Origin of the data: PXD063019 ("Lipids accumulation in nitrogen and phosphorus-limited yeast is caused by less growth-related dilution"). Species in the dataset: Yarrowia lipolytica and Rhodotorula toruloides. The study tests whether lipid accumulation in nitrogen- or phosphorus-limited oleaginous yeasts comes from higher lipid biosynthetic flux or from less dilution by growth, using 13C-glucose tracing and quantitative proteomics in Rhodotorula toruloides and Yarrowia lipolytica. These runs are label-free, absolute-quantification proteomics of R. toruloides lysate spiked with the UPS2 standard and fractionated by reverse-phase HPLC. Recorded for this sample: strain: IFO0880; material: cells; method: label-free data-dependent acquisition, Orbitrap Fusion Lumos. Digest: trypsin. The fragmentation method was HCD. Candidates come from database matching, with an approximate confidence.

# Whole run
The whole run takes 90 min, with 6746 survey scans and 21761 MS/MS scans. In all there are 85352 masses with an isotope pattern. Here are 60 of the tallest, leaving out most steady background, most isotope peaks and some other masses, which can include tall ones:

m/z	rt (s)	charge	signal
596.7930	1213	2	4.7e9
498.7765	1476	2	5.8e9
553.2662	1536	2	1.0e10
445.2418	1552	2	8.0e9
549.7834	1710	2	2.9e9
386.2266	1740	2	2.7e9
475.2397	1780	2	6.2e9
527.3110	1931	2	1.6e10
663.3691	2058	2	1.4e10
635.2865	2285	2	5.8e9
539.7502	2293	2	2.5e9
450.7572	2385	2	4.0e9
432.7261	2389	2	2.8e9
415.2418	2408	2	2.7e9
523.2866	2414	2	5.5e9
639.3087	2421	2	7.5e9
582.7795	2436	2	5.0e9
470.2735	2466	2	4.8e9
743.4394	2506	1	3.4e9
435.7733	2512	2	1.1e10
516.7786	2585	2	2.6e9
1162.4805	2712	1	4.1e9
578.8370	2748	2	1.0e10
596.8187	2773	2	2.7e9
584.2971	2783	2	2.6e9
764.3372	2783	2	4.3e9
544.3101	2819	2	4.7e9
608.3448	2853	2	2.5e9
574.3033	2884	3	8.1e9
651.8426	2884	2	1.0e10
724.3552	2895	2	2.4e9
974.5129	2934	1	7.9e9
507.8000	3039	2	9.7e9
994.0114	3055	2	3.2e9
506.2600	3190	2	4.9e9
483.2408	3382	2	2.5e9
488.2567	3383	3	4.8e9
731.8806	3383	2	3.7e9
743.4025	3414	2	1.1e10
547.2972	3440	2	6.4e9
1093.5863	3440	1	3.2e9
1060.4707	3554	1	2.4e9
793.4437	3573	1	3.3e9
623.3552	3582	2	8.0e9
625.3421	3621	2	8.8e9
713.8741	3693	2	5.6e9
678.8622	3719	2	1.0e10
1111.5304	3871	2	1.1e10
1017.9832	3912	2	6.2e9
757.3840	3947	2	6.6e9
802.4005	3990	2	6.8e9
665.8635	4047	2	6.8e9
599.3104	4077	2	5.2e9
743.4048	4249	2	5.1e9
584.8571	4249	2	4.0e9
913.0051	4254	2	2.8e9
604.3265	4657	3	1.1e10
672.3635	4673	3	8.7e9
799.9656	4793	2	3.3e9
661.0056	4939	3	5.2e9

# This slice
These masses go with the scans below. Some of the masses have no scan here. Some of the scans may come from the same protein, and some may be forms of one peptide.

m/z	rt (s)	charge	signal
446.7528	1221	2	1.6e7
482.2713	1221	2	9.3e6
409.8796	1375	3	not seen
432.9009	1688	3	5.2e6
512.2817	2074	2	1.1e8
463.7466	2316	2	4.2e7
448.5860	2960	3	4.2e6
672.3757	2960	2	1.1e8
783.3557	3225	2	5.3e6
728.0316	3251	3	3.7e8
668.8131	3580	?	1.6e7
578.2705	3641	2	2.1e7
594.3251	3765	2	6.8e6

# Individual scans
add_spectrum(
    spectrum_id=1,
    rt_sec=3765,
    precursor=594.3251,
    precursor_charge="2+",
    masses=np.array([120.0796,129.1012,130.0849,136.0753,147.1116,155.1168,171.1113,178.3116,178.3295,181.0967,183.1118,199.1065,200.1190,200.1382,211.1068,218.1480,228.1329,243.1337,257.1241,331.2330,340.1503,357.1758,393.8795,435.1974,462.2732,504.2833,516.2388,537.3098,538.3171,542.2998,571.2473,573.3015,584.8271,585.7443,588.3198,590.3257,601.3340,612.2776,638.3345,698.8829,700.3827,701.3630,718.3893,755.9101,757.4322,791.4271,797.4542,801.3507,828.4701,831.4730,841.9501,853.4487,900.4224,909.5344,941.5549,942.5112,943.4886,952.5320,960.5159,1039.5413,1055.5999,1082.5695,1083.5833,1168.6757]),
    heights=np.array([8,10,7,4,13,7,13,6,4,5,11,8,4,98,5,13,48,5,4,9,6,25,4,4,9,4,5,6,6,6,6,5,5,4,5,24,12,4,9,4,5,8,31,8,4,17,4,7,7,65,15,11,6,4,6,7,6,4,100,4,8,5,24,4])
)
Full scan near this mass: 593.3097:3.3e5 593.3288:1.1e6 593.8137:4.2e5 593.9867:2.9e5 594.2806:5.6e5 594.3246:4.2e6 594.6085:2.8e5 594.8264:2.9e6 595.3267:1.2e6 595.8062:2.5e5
Shortlist: {"NLELQQMLAK": "almost certain"}
Source protein: BY PROTMAP: gi|472585579|gb|EMS23130.1| nucleoprotein TPR [Rhodosporidium toruloides NP11] gi|647400737|emb|CDR46462.1| RHTO0S12e04720g1_1 [Rhodosporidium toruloides] (FGENESH: predicted gene_14.70, A0A0K3CLX6)
Peak labels: y1-H2O = 129.10 | y1-NH3 = 130.08 | y1 = 147.11 | a2 = 200.14 | b2-NH3 = 211.11 | y2 = 218.15 | b2 = 228.13 | internal LE = 243.13 | internal QQ = 257.12 | y3 = 331.23 | b3-NH3 = 340.15 | b3 = 357.18 | y4 = 462.27 | y5-NH3 = 573.30 | y5 = 590.33 | y6-NH3 = 701.36 | y6 = 718.39 | y7 = 831.47 | y8-H2O = 942.51 | y8-NH3 = 943.49 | y8 = 960.52

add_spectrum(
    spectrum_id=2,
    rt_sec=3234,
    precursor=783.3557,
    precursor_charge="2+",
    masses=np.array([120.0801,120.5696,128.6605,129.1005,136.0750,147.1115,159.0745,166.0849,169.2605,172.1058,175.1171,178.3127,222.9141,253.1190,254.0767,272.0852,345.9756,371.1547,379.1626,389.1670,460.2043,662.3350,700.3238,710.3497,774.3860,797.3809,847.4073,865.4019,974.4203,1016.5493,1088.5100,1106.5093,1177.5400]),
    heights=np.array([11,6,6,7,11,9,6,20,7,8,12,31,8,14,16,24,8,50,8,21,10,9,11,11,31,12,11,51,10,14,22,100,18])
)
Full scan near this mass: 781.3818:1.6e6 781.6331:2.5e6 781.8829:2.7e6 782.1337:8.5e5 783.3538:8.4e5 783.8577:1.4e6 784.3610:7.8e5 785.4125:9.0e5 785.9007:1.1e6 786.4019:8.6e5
Shortlist: {"DSSVAPGSPGGSVASGSF": "highly likely"}
Source protein: BY PROTMAP: gi|472585579|gb|EMS23130.1| nucleoprotein TPR [Rhodosporidium toruloides NP11] gi|647400737|emb|CDR46462.1| RHTO0S12e04720g1_1 [Rhodosporidium toruloides] (FGENESH: predicted gene_14.70, A0A0K3CLX6)
Peak labels: Imm-F = 120.08 | internal AS = 159.07 | y1 = 166.08 | y2 = 253.12 | b3-H2O = 272.09 | b4-H2O = 371.15 | y4-H2O = 379.16 | b4 = 389.17 | b5 = 460.20 | y10-H2O = 847.41 | y10 = 865.40 | y13-H2O = 1088.51 | y13 = 1106.51 | y14 = 1177.54

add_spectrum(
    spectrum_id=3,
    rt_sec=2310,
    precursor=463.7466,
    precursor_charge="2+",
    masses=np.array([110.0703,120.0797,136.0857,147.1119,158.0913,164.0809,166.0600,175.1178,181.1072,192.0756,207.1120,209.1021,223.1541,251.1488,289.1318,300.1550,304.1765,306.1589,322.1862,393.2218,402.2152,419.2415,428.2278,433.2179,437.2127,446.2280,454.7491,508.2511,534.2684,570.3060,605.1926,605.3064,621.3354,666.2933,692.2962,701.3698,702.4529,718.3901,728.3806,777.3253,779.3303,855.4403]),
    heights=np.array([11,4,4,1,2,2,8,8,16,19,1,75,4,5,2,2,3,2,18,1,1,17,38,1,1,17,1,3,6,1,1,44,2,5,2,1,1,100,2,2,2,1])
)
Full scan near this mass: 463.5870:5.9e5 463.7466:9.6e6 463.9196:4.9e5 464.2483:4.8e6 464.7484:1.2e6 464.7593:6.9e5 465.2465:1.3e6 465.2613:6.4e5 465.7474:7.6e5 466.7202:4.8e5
Shortlist: {"AHLADLMR": "almost certain"}
Source protein: BY PROTMAP: gi|472585579|gb|EMS23130.1| nucleoprotein TPR [Rhodosporidium toruloides NP11] gi|647400737|emb|CDR46462.1| RHTO0S12e04720g1_1 [Rhodosporidium toruloides] (FGENESH: predicted gene_14.70, A0A0K3CLX6)
Peak labels: Imm-H = 110.07 | y1-NH3 = 158.09 | y1 = 175.12 | a2 = 181.11 | b2 = 209.10 | internal HL-CO = 223.15 | internal HL = 251.15 | y2-NH3 = 289.13 | internal LAD = 300.16 | b3-H2O = 304.18 | y2 = 306.16 | b3 = 322.19 | b4 = 393.22 | y3-NH3 = 402.22 | y3 = 419.24 | y7^2+ = 428.23 | internal HLAD = 437.21 | b5 = 508.25 | y4 = 534.27 | y5 = 605.31 | b6 = 621.34 | y6-NH3 = 701.37 | y6 = 718.39 | y7 = 855.44

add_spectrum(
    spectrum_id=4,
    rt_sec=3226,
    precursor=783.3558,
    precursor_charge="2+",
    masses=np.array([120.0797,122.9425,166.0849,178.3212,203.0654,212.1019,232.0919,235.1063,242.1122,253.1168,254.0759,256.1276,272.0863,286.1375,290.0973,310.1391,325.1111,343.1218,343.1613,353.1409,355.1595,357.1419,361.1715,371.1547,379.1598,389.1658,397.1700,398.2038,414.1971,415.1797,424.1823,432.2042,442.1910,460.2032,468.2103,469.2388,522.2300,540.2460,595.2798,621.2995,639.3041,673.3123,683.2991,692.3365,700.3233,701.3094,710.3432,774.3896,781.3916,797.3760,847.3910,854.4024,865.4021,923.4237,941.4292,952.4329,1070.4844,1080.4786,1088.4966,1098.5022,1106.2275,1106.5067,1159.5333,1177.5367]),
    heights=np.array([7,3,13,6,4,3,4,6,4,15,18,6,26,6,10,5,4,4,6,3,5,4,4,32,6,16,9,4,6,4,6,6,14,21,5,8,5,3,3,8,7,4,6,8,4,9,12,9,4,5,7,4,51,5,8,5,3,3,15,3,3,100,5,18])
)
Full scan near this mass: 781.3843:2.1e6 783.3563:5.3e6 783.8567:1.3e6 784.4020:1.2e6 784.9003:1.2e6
Same precursor as scan 2 and at about the same time. Recurring here: that scan's b4, b5, y1, y2, y10, y13 and y14.
Shortlist: {"DSSVAPGSPGGSVASGSF": "almost certain"}
Source protein: BY PROTMAP: gi|472585579|gb|EMS23130.1| nucleoprotein TPR [Rhodosporidium toruloides NP11] gi|647400737|emb|CDR46462.1| RHTO0S12e04720g1_1 [Rhodosporidium toruloides] (FGENESH: predicted gene_14.70, A0A0K3CLX6)
Peak labels: Imm-F = 120.08 | y1 = 166.08 | b2 = 203.07 | internal PGG = 212.10 | internal SGS = 232.09 | y2-H2O = 235.11 | internal PGS = 242.11 | y2 = 253.12 | b3-H2O = 272.09 | b3 = 290.10 | y3 = 310.14 | a4 = 361.17 | b4-H2O = 371.15 | y4-H2O = 379.16 | b4 = 389.17 | y4 = 397.17 | internal PGGSV = 398.20 | a5 = 432.20 | b5-H2O = 442.19 | b5 = 460.20 | y5 = 468.21 | internal PGGSVA = 469.24 | a8 = 673.31 | b8-H2O = 683.30 | b8 = 701.31 | y10-H2O = 847.39 | y10 = 865.40 | y11 = 952.43 | y13-H2O = 1088.50 | b13 = 1098.50 | y13 = 1106.51 | y14-H2O = 1159.53 | y14 = 1177.54

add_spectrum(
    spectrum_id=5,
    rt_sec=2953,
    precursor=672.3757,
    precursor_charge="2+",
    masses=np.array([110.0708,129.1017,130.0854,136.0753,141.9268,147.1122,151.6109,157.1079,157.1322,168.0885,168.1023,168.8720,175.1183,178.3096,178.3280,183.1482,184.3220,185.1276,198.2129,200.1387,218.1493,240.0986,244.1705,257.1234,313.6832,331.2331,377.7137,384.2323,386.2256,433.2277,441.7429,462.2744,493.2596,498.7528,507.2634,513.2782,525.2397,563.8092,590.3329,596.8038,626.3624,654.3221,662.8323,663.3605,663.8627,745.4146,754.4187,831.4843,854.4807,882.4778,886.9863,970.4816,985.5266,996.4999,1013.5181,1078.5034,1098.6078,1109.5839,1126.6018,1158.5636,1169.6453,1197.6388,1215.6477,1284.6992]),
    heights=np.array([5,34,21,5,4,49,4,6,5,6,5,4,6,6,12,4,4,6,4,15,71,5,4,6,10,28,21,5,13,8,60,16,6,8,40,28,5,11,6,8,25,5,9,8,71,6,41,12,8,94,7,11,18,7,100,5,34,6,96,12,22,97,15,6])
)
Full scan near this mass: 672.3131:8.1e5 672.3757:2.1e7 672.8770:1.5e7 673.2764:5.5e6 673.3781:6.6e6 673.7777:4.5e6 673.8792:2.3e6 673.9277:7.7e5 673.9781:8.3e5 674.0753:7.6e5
Relative to scan 1, this peptide measures about 156.10 Da heavier. The peaks in common include scan 1's y1, y2, y3, y4 and y5. Moved by the same mass: that scan's b2 to 384.23 (b3 here), b3 to 513.28 (b4 here).
Shortlist: {"RNLELQQMLAK": "almost certain"}
Source protein: BY PROTMAP: gi|472585579|gb|EMS23130.1| nucleoprotein TPR [Rhodosporidium toruloides NP11] gi|647400737|emb|CDR46462.1| RHTO0S12e04720g1_1 [Rhodosporidium toruloides] (FGENESH: predicted gene_14.70, A0A0K3CLX6)
Peak labels: y1-H2O = 129.10 | y1-NH3 = 130.09 | y1 = 147.11 | internal LA-CO = 157.13 | internal LA = 185.13 | y2-H2O = 200.14 | y2 = 218.15 | internal QQ = 257.12 | b5^2+ = 313.68 | y3 = 331.23 | b6^2+ = 377.71 | b3 = 384.23 | b7-NH3^2+ = 433.23 | b7^2+ = 441.74 | y4 = 462.27 | b8-NH3^2+ = 498.75 | b8^2+ = 507.26 | b4 = 513.28 | b9^2+ = 563.81 | y5 = 590.33 | b5 = 626.36 | p-NH3^2+ = 663.86 | b6 = 754.42 | a7 = 854.48 | b7 = 882.48 | a8 = 985.53 | b8-NH3 = 996.50 | b8 = 1013.52 | a9 = 1098.61 | b9-NH3 = 1109.58 | b9 = 1126.60 | a10 = 1169.65 | b10 = 1197.64

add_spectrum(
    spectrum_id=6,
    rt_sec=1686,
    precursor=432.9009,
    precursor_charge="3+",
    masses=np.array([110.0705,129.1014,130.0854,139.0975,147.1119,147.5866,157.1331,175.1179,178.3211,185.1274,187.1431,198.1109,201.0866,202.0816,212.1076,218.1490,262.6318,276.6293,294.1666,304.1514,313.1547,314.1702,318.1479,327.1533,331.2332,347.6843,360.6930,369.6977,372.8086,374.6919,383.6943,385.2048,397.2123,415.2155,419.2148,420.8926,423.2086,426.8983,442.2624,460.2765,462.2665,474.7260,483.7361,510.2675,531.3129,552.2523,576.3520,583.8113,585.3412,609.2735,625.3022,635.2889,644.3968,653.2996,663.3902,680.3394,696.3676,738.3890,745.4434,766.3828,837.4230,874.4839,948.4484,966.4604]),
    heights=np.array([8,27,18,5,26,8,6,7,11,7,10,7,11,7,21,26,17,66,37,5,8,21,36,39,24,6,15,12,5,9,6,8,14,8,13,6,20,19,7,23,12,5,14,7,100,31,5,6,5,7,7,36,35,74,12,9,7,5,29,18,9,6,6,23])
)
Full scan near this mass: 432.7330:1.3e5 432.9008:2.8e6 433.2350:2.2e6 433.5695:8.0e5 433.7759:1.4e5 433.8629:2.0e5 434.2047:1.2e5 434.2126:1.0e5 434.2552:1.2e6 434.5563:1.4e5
Shortlist: {"RHEETIAELAK": "almost certain"}
Source protein: BY PROTMAP: gi|472585579|gb|EMS23130.1| nucleoprotein TPR [Rhodosporidium toruloides NP11] gi|647400737|emb|CDR46462.1| RHTO0S12e04720g1_1 [Rhodosporidium toruloides] (FGENESH: predicted gene_14.70, A0A0K3CLX6)
Peak labels: Imm-H = 110.07 | y1-H2O = 129.10 | y1-NH3 = 130.09 | y1 = 147.11 | b2^2+ = 147.59 | internal IA-CO = 157.13 | internal IA = 185.13 | internal AE = 201.09 | b3^2+ = 212.11 | y2 = 218.15 | b4^2+ = 276.63 | b2 = 294.17 | internal IAE = 314.17 | b5-H2O^2+ = 318.15 | b5^2+ = 327.15 | y3 = 331.23 | b6-H2O^2+ = 374.69 | b6^2+ = 383.69 | internal AELA = 385.20 | internal ETIA = 415.22 | b7^2+ = 419.21 | b3 = 423.21 | p-H2O^3+ = 426.90 | y4-H2O = 442.26 | y4 = 460.28 | b8-H2O^2+ = 474.73 | b8^2+ = 483.74 | y5 = 531.31 | b4 = 552.25 | a5 = 625.30 | b5-H2O = 635.29 | y6 = 644.40 | b5 = 653.30 | a6 = 738.39 | y7 = 745.44 | b6 = 766.38 | b7 = 837.42 | y8 = 874.48 | b8-H2O = 948.45 | b8 = 966.46

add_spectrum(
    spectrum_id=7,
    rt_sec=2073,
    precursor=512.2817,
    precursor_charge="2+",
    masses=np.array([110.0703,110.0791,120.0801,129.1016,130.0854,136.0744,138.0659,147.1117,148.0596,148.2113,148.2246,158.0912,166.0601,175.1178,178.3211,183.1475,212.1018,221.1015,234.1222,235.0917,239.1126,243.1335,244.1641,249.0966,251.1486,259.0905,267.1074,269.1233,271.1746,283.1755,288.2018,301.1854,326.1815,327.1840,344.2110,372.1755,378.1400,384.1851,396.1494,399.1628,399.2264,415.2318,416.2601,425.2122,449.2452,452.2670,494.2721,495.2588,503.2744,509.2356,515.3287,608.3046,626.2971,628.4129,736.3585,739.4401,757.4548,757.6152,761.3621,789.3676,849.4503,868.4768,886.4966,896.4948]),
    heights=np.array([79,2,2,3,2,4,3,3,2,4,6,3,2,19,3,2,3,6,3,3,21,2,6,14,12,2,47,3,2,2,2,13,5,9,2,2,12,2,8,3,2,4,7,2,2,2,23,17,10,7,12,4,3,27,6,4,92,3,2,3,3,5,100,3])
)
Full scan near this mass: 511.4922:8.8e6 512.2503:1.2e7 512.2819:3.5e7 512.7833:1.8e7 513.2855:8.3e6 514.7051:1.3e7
Shortlist: {"HEELVQLR": "almost certain"}
Source protein: BY PROTMAP: gi|472585579|gb|EMS23130.1| nucleoprotein TPR [Rhodosporidium toruloides NP11] gi|647400737|emb|CDR46462.1| RHTO0S12e04720g1_1 [Rhodosporidium toruloides] (FGENESH: predicted gene_14.70, A0A0K3CLX6)
Peak labels: Imm-H = 110.07 | y1-NH3 = 158.09 | y1 = 175.12 | a2 = 239.11 | internal EL = 243.13 | b2-H2O = 249.10 | internal EE = 259.09 | b2 = 267.11 | y2-NH3 = 271.17 | y2 = 288.20 | internal EEL = 372.18 | b3-H2O = 378.14 | b3 = 396.15 | y3 = 416.26 | p-H2O^2+ = 503.27 | b4 = 509.24 | y4 = 515.33 | b5 = 608.30 | y5 = 628.41 | b6 = 736.36 | y6-H2O = 739.44 | y6 = 757.45 | b7 = 849.45 | y7-H2O = 868.48 | y7 = 886.50

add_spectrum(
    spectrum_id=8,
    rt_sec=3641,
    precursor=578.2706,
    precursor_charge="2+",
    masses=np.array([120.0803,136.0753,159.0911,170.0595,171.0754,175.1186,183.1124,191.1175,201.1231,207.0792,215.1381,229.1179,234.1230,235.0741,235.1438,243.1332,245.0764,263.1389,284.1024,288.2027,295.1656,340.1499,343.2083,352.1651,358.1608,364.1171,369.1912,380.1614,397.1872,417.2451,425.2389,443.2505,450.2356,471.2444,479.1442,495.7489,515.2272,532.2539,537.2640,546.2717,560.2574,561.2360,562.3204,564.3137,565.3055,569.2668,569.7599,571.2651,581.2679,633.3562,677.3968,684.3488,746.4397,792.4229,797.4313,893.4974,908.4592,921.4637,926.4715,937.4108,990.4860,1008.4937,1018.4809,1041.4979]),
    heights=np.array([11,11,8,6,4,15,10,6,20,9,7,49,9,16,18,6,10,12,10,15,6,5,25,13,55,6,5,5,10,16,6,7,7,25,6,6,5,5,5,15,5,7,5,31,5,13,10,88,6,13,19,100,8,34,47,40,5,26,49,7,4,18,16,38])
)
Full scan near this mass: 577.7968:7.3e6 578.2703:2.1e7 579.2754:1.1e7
Shortlist: {"M[Oxidation]SEDLFELR": "almost certain"}
Source protein: BY PROTMAP: gi|472585579|gb|EMS23130.1| nucleoprotein TPR [Rhodosporidium toruloides NP11] gi|647400737|emb|CDR46462.1| RHTO0S12e04720g1_1 [Rhodosporidium toruloides] (FGENESH: predicted gene_14.70, A0A0K3CLX6)
Peak labels: Imm-F = 120.08 | b2-CH4SO = 171.08 | y1 = 175.12 | a2 = 207.08 | b2 = 235.07 | y2 = 288.20 | b3 = 364.12 | y3 = 417.25 | b4 = 479.14 | y8-H2O^2+ = 495.75 | p-CH4SO^2+ = 546.27 | y4 = 564.31 | p-H2O^2+ = 569.27 | p-NH3^2+ = 569.76 | y5 = 677.40 | y6 = 792.42 | y7 = 921.46 | y8-H2O = 990.49 | y8 = 1008.49
Further peaks fit a co-eluting peptide: LDELIC[Nethylmaleimide]PAR (2+, m/z 577.80): b2 = 229.12 | y3 = 343.21 | b3 = 358.16 | b4 = 471.24 | y4 = 571.27 | y5 = 684.35 | y6 = 797.43 | y7 = 926.47 | y8 = 1041.50

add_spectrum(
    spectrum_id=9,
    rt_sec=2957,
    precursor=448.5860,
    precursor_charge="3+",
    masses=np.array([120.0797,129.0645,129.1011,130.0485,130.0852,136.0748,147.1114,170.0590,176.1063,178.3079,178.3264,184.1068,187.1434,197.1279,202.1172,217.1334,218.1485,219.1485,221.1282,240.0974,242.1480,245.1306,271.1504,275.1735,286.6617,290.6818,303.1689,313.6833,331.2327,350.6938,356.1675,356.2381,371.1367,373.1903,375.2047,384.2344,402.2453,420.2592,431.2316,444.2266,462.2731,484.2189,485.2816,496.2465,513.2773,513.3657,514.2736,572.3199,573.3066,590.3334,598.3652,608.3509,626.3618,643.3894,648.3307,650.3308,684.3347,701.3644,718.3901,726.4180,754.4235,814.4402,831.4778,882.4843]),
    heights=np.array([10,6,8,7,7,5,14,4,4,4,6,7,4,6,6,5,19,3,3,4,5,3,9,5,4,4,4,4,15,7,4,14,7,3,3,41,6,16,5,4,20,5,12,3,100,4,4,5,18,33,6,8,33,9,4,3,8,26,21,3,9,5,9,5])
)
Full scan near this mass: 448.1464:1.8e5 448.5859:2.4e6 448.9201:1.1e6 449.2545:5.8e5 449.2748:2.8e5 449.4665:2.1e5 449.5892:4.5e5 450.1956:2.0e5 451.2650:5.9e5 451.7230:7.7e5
The same neutral mass as scan 5, in a different charge state and at about the same time. The peaks in common include that scan's b5^2+, b6, b7, y1, y2, y3, y4 and y5.
Shortlist: {"RNLELQQMLAK": "almost certain"}
Source protein: BY PROTMAP: gi|472585579|gb|EMS23130.1| nucleoprotein TPR [Rhodosporidium toruloides NP11] gi|647400737|emb|CDR46462.1| RHTO0S12e04720g1_1 [Rhodosporidium toruloides] (FGENESH: predicted gene_14.70, A0A0K3CLX6)
Peak labels: y1-H2O = 129.10 | y1-NH3 = 130.09 | y1 = 147.11 | b3-NH3^2+ = 184.11 | y2 = 218.15 | internal LQ = 242.15 | internal ML = 245.13 | b2 = 271.15 | b5^2+ = 313.68 | y3 = 331.23 | a3 = 356.24 | internal QML = 373.19 | b3 = 384.23 | internal QMLA = 444.23 | y4 = 462.27 | a4 = 485.28 | b4-NH3 = 496.25 | b4 = 513.28 | y5-NH3 = 573.31 | y5 = 590.33 | a5 = 598.37 | b5-H2O = 608.35 | b5 = 626.36 | y6-NH3 = 701.36 | y6 = 718.39 | b6 = 754.42 | y7-NH3 = 814.44 | y7 = 831.48 | b7 = 882.48

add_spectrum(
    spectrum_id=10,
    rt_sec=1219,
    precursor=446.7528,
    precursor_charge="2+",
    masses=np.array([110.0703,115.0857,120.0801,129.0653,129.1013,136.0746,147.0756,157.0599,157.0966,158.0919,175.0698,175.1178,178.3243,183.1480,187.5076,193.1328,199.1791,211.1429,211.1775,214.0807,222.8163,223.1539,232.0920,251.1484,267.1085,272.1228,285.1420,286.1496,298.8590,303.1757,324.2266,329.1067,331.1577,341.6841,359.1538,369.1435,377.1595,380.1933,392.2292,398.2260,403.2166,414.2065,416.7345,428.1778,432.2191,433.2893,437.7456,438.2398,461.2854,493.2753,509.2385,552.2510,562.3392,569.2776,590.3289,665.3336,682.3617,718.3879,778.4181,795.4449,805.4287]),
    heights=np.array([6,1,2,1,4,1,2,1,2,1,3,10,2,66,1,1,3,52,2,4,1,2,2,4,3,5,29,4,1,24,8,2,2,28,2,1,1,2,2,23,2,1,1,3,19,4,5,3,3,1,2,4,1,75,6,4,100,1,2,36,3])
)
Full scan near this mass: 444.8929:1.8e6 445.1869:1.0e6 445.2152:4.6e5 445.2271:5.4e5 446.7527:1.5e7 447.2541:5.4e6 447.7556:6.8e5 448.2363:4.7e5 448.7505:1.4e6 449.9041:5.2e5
Shortlist: {"PLLHEQR": "almost certain"}
Source protein: BY PROTMAP: gi|472585579|gb|EMS23130.1| nucleoprotein TPR [Rhodosporidium toruloides NP11] gi|647400737|emb|CDR46462.1| RHTO0S12e04720g1_1 [Rhodosporidium toruloides] (FGENESH: predicted gene_14.70, A0A0K3CLX6)
Peak labels: Imm-H = 110.07 | y1-NH3 = 158.09 | y1 = 175.12 | a2 = 183.15 | b2-H2O = 193.13 | b2 = 211.14 | internal LH-CO = 223.15 | internal LH = 251.15 | internal HE = 267.11 | y4^2+ = 285.14 | y2-NH3 = 286.15 | y2 = 303.18 | b3 = 324.23 | y5^2+ = 341.68 | internal LHE = 380.19 | y6^2+ = 398.23 | y3-H2O = 414.21 | y3 = 432.22 | a4 = 433.29 | p-H2O^2+ = 437.75 | p-NH3^2+ = 438.24 | b4 = 461.29 | internal LLHE = 493.28 | y4-NH3 = 552.25 | y4 = 569.28 | b5 = 590.33 | y5-NH3 = 665.33 | y5 = 682.36 | b6 = 718.39 | y6-NH3 = 778.42 | y6 = 795.44

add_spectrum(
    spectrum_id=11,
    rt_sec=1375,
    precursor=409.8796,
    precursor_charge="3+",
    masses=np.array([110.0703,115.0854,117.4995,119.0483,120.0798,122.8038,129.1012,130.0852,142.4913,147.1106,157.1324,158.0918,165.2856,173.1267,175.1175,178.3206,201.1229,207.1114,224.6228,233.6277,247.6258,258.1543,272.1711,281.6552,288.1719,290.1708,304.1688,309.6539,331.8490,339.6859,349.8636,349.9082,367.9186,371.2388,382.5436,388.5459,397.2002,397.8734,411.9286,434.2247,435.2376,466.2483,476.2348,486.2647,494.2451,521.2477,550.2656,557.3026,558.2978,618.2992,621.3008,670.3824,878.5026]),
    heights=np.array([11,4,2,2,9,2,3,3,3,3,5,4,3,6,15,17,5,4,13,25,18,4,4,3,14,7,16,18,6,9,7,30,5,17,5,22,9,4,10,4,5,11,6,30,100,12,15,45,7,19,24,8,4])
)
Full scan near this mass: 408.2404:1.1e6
Shortlist: {"ERAHLADLM[Oxidation]R": "almost certain"}
Source protein: BY PROTMAP: gi|472585579|gb|EMS23130.1| nucleoprotein TPR [Rhodosporidium toruloides NP11] gi|647400737|emb|CDR46462.1| RHTO0S12e04720g1_1 [Rhodosporidium toruloides] (FGENESH: predicted gene_14.70, A0A0K3CLX6)
Peak labels: Imm-H = 110.07 | y1-NH3 = 158.09 | y1 = 175.12 | b4^2+ = 247.63 | a2 = 258.15 | b5^2+ = 304.17 | b6^2+ = 339.69 | y3-CH4SO = 371.24 | p-CH4SO^3+ = 388.55 | b7^2+ = 397.20 | y3 = 435.24 | a4 = 466.25 | b4-H2O = 476.23 | y4-CH4SO = 486.26 | b4 = 494.25 | y4 = 550.27 | y5-CH4SO = 557.30 | y5 = 621.30 | y6-CH4SO = 670.38

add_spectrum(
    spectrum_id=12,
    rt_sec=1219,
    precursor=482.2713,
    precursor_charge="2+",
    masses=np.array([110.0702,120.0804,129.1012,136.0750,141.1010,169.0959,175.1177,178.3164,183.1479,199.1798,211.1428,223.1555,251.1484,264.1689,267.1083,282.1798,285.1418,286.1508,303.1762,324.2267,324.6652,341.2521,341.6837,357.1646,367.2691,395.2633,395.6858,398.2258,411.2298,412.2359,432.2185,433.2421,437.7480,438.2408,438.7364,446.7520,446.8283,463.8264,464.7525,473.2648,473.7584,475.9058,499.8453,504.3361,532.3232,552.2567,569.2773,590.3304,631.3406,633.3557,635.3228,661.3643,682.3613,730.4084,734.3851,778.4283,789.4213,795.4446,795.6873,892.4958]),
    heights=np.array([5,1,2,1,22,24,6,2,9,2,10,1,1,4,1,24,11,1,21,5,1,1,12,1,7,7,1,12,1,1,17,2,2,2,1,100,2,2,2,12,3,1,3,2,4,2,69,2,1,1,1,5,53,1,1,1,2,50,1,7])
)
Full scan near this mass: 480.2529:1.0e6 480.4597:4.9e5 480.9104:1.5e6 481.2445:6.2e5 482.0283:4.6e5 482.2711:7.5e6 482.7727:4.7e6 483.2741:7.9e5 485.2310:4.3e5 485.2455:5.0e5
Against scan 10, the neutral mass is about 71.04 Da heavier. The two peak together, so the shorter may have broken off the longer in the ion source. The peaks in common include scan 10's y2, y3, y4, y4^2+, y5, y5^2+, y6 and y6^2+. Shifted by that mass: scan 10's b2 to 282.18 (b3 here), b3 to 395.26 (b4 here), b4 to 532.32 (b5 here), b5 to 661.36 (b6 here), b6 to 789.42 (b7 here).
Shortlist: {"APLLHEQR": "almost certain"}
Source protein: BY PROTMAP: gi|472585579|gb|EMS23130.1| nucleoprotein TPR [Rhodosporidium toruloides NP11] gi|647400737|emb|CDR46462.1| RHTO0S12e04720g1_1 [Rhodosporidium toruloides] (FGENESH: predicted gene_14.70, A0A0K3CLX6)
Peak labels: Imm-H = 110.07 | a2 = 141.10 | b2 = 169.10 | y1 = 175.12 | internal PL-CO = 183.15 | internal PL = 211.14 | internal LH-CO = 223.16 | internal LH = 251.15 | b3-H2O = 264.17 | internal HE = 267.11 | b3 = 282.18 | y4^2+ = 285.14 | y2-NH3 = 286.15 | y2 = 303.18 | internal PLL = 324.23 | y5^2+ = 341.68 | a4 = 367.27 | b4 = 395.26 | y6^2+ = 398.23 | y3 = 432.22 | y7-H2O^2+ = 437.75 | y7-NH3^2+ = 438.24 | y7^2+ = 446.75 | p-H2O^2+ = 473.26 | p-NH3^2+ = 473.76 | b5 = 532.32 | y4 = 569.28 | internal PLLHE = 590.33 | b6 = 661.36 | y5 = 682.36 | b7 = 789.42 | y6 = 795.44 | y7 = 892.50

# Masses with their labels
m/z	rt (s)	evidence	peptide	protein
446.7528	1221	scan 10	PLLHEQR	BY PROTMAP: gi|472585579|gb|EMS23130.1| nucleoprotein TPR [Rhodosporidium toruloides NP11] gi|647400737|emb|CDR46462.1| RHTO0S12e04720g1_1 [Rhodosporidium toruloides] (A0A0K3CLX6)
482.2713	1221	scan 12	APLLHEQR	BY PROTMAP: gi|472585579|gb|EMS23130.1| nucleoprotein TPR [Rhodosporidium toruloides NP11] gi|647400737|emb|CDR46462.1| RHTO0S12e04720g1_1 [Rhodosporidium toruloides] (A0A0K3CLX6)
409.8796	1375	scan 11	ERAHLADLM[Oxidation]R	BY PROTMAP: gi|472585579|gb|EMS23130.1| nucleoprotein TPR [Rhodosporidium toruloides NP11] gi|647400737|emb|CDR46462.1| RHTO0S12e04720g1_1 [Rhodosporidium toruloides] (A0A0K3CLX6)
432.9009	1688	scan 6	RHEETIAELAK	BY PROTMAP: gi|472585579|gb|EMS23130.1| nucleoprotein TPR [Rhodosporidium toruloides NP11] gi|647400737|emb|CDR46462.1| RHTO0S12e04720g1_1 [Rhodosporidium toruloides] (A0A0K3CLX6)
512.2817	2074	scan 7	HEELVQLR	BY PROTMAP: gi|472585579|gb|EMS23130.1| nucleoprotein TPR [Rhodosporidium toruloides NP11] gi|647400737|emb|CDR46462.1| RHTO0S12e04720g1_1 [Rhodosporidium toruloides] (A0A0K3CLX6)
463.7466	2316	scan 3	AHLADLMR	BY PROTMAP: gi|472585579|gb|EMS23130.1| nucleoprotein TPR [Rhodosporidium toruloides NP11] gi|647400737|emb|CDR46462.1| RHTO0S12e04720g1_1 [Rhodosporidium toruloides] (A0A0K3CLX6)
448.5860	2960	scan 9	RNLELQQMLAK	BY PROTMAP: gi|472585579|gb|EMS23130.1| nucleoprotein TPR [Rhodosporidium toruloides NP11] gi|647400737|emb|CDR46462.1| RHTO0S12e04720g1_1 [Rhodosporidium toruloides] (A0A0K3CLX6)
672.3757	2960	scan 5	RNLELQQMLAK	BY PROTMAP: gi|472585579|gb|EMS23130.1| nucleoprotein TPR [Rhodosporidium toruloides NP11] gi|647400737|emb|CDR46462.1| RHTO0S12e04720g1_1 [Rhodosporidium toruloides] (A0A0K3CLX6)
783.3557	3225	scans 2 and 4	DSSVAPGSPGGSVASGSF	BY PROTMAP: gi|472585579|gb|EMS23130.1| nucleoprotein TPR [Rhodosporidium toruloides NP11] gi|647400737|emb|CDR46462.1| RHTO0S12e04720g1_1 [Rhodosporidium toruloides] (A0A0K3CLX6)
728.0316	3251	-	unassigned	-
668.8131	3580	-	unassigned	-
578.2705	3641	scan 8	M[Oxidation]SEDLFELR	BY PROTMAP: gi|472585579|gb|EMS23130.1| nucleoprotein TPR [Rhodosporidium toruloides NP11] gi|647400737|emb|CDR46462.1| RHTO0S12e04720g1_1 [Rhodosporidium toruloides] (A0A0K3CLX6)
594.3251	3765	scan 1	NLELQQMLAK	BY PROTMAP: gi|472585579|gb|EMS23130.1| nucleoprotein TPR [Rhodosporidium toruloides NP11] gi|647400737|emb|CDR46462.1| RHTO0S12e04720g1_1 [Rhodosporidium toruloides] (A0A0K3CLX6)

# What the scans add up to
- Scans 1, 2, 3, 4, 5, 6, 7, 8, 9, 10, 11 and 12: 10 peptides of BY PROTMAP: gi|472585579|gb|EMS23130.1| nucleoprotein TPR [Rhodosporidium toruloides NP11] gi|647400737|emb|CDR46462.1| RHTO0S12e04720g1_1 [Rhodosporidium toruloides] (FGENESH: predicted gene_14.70, A0A0K3CLX6). These scans cover residues 196-203, 233-243, 340-357, 415-422, 715-725, 733-741 and 778-787 of its 1950 residues.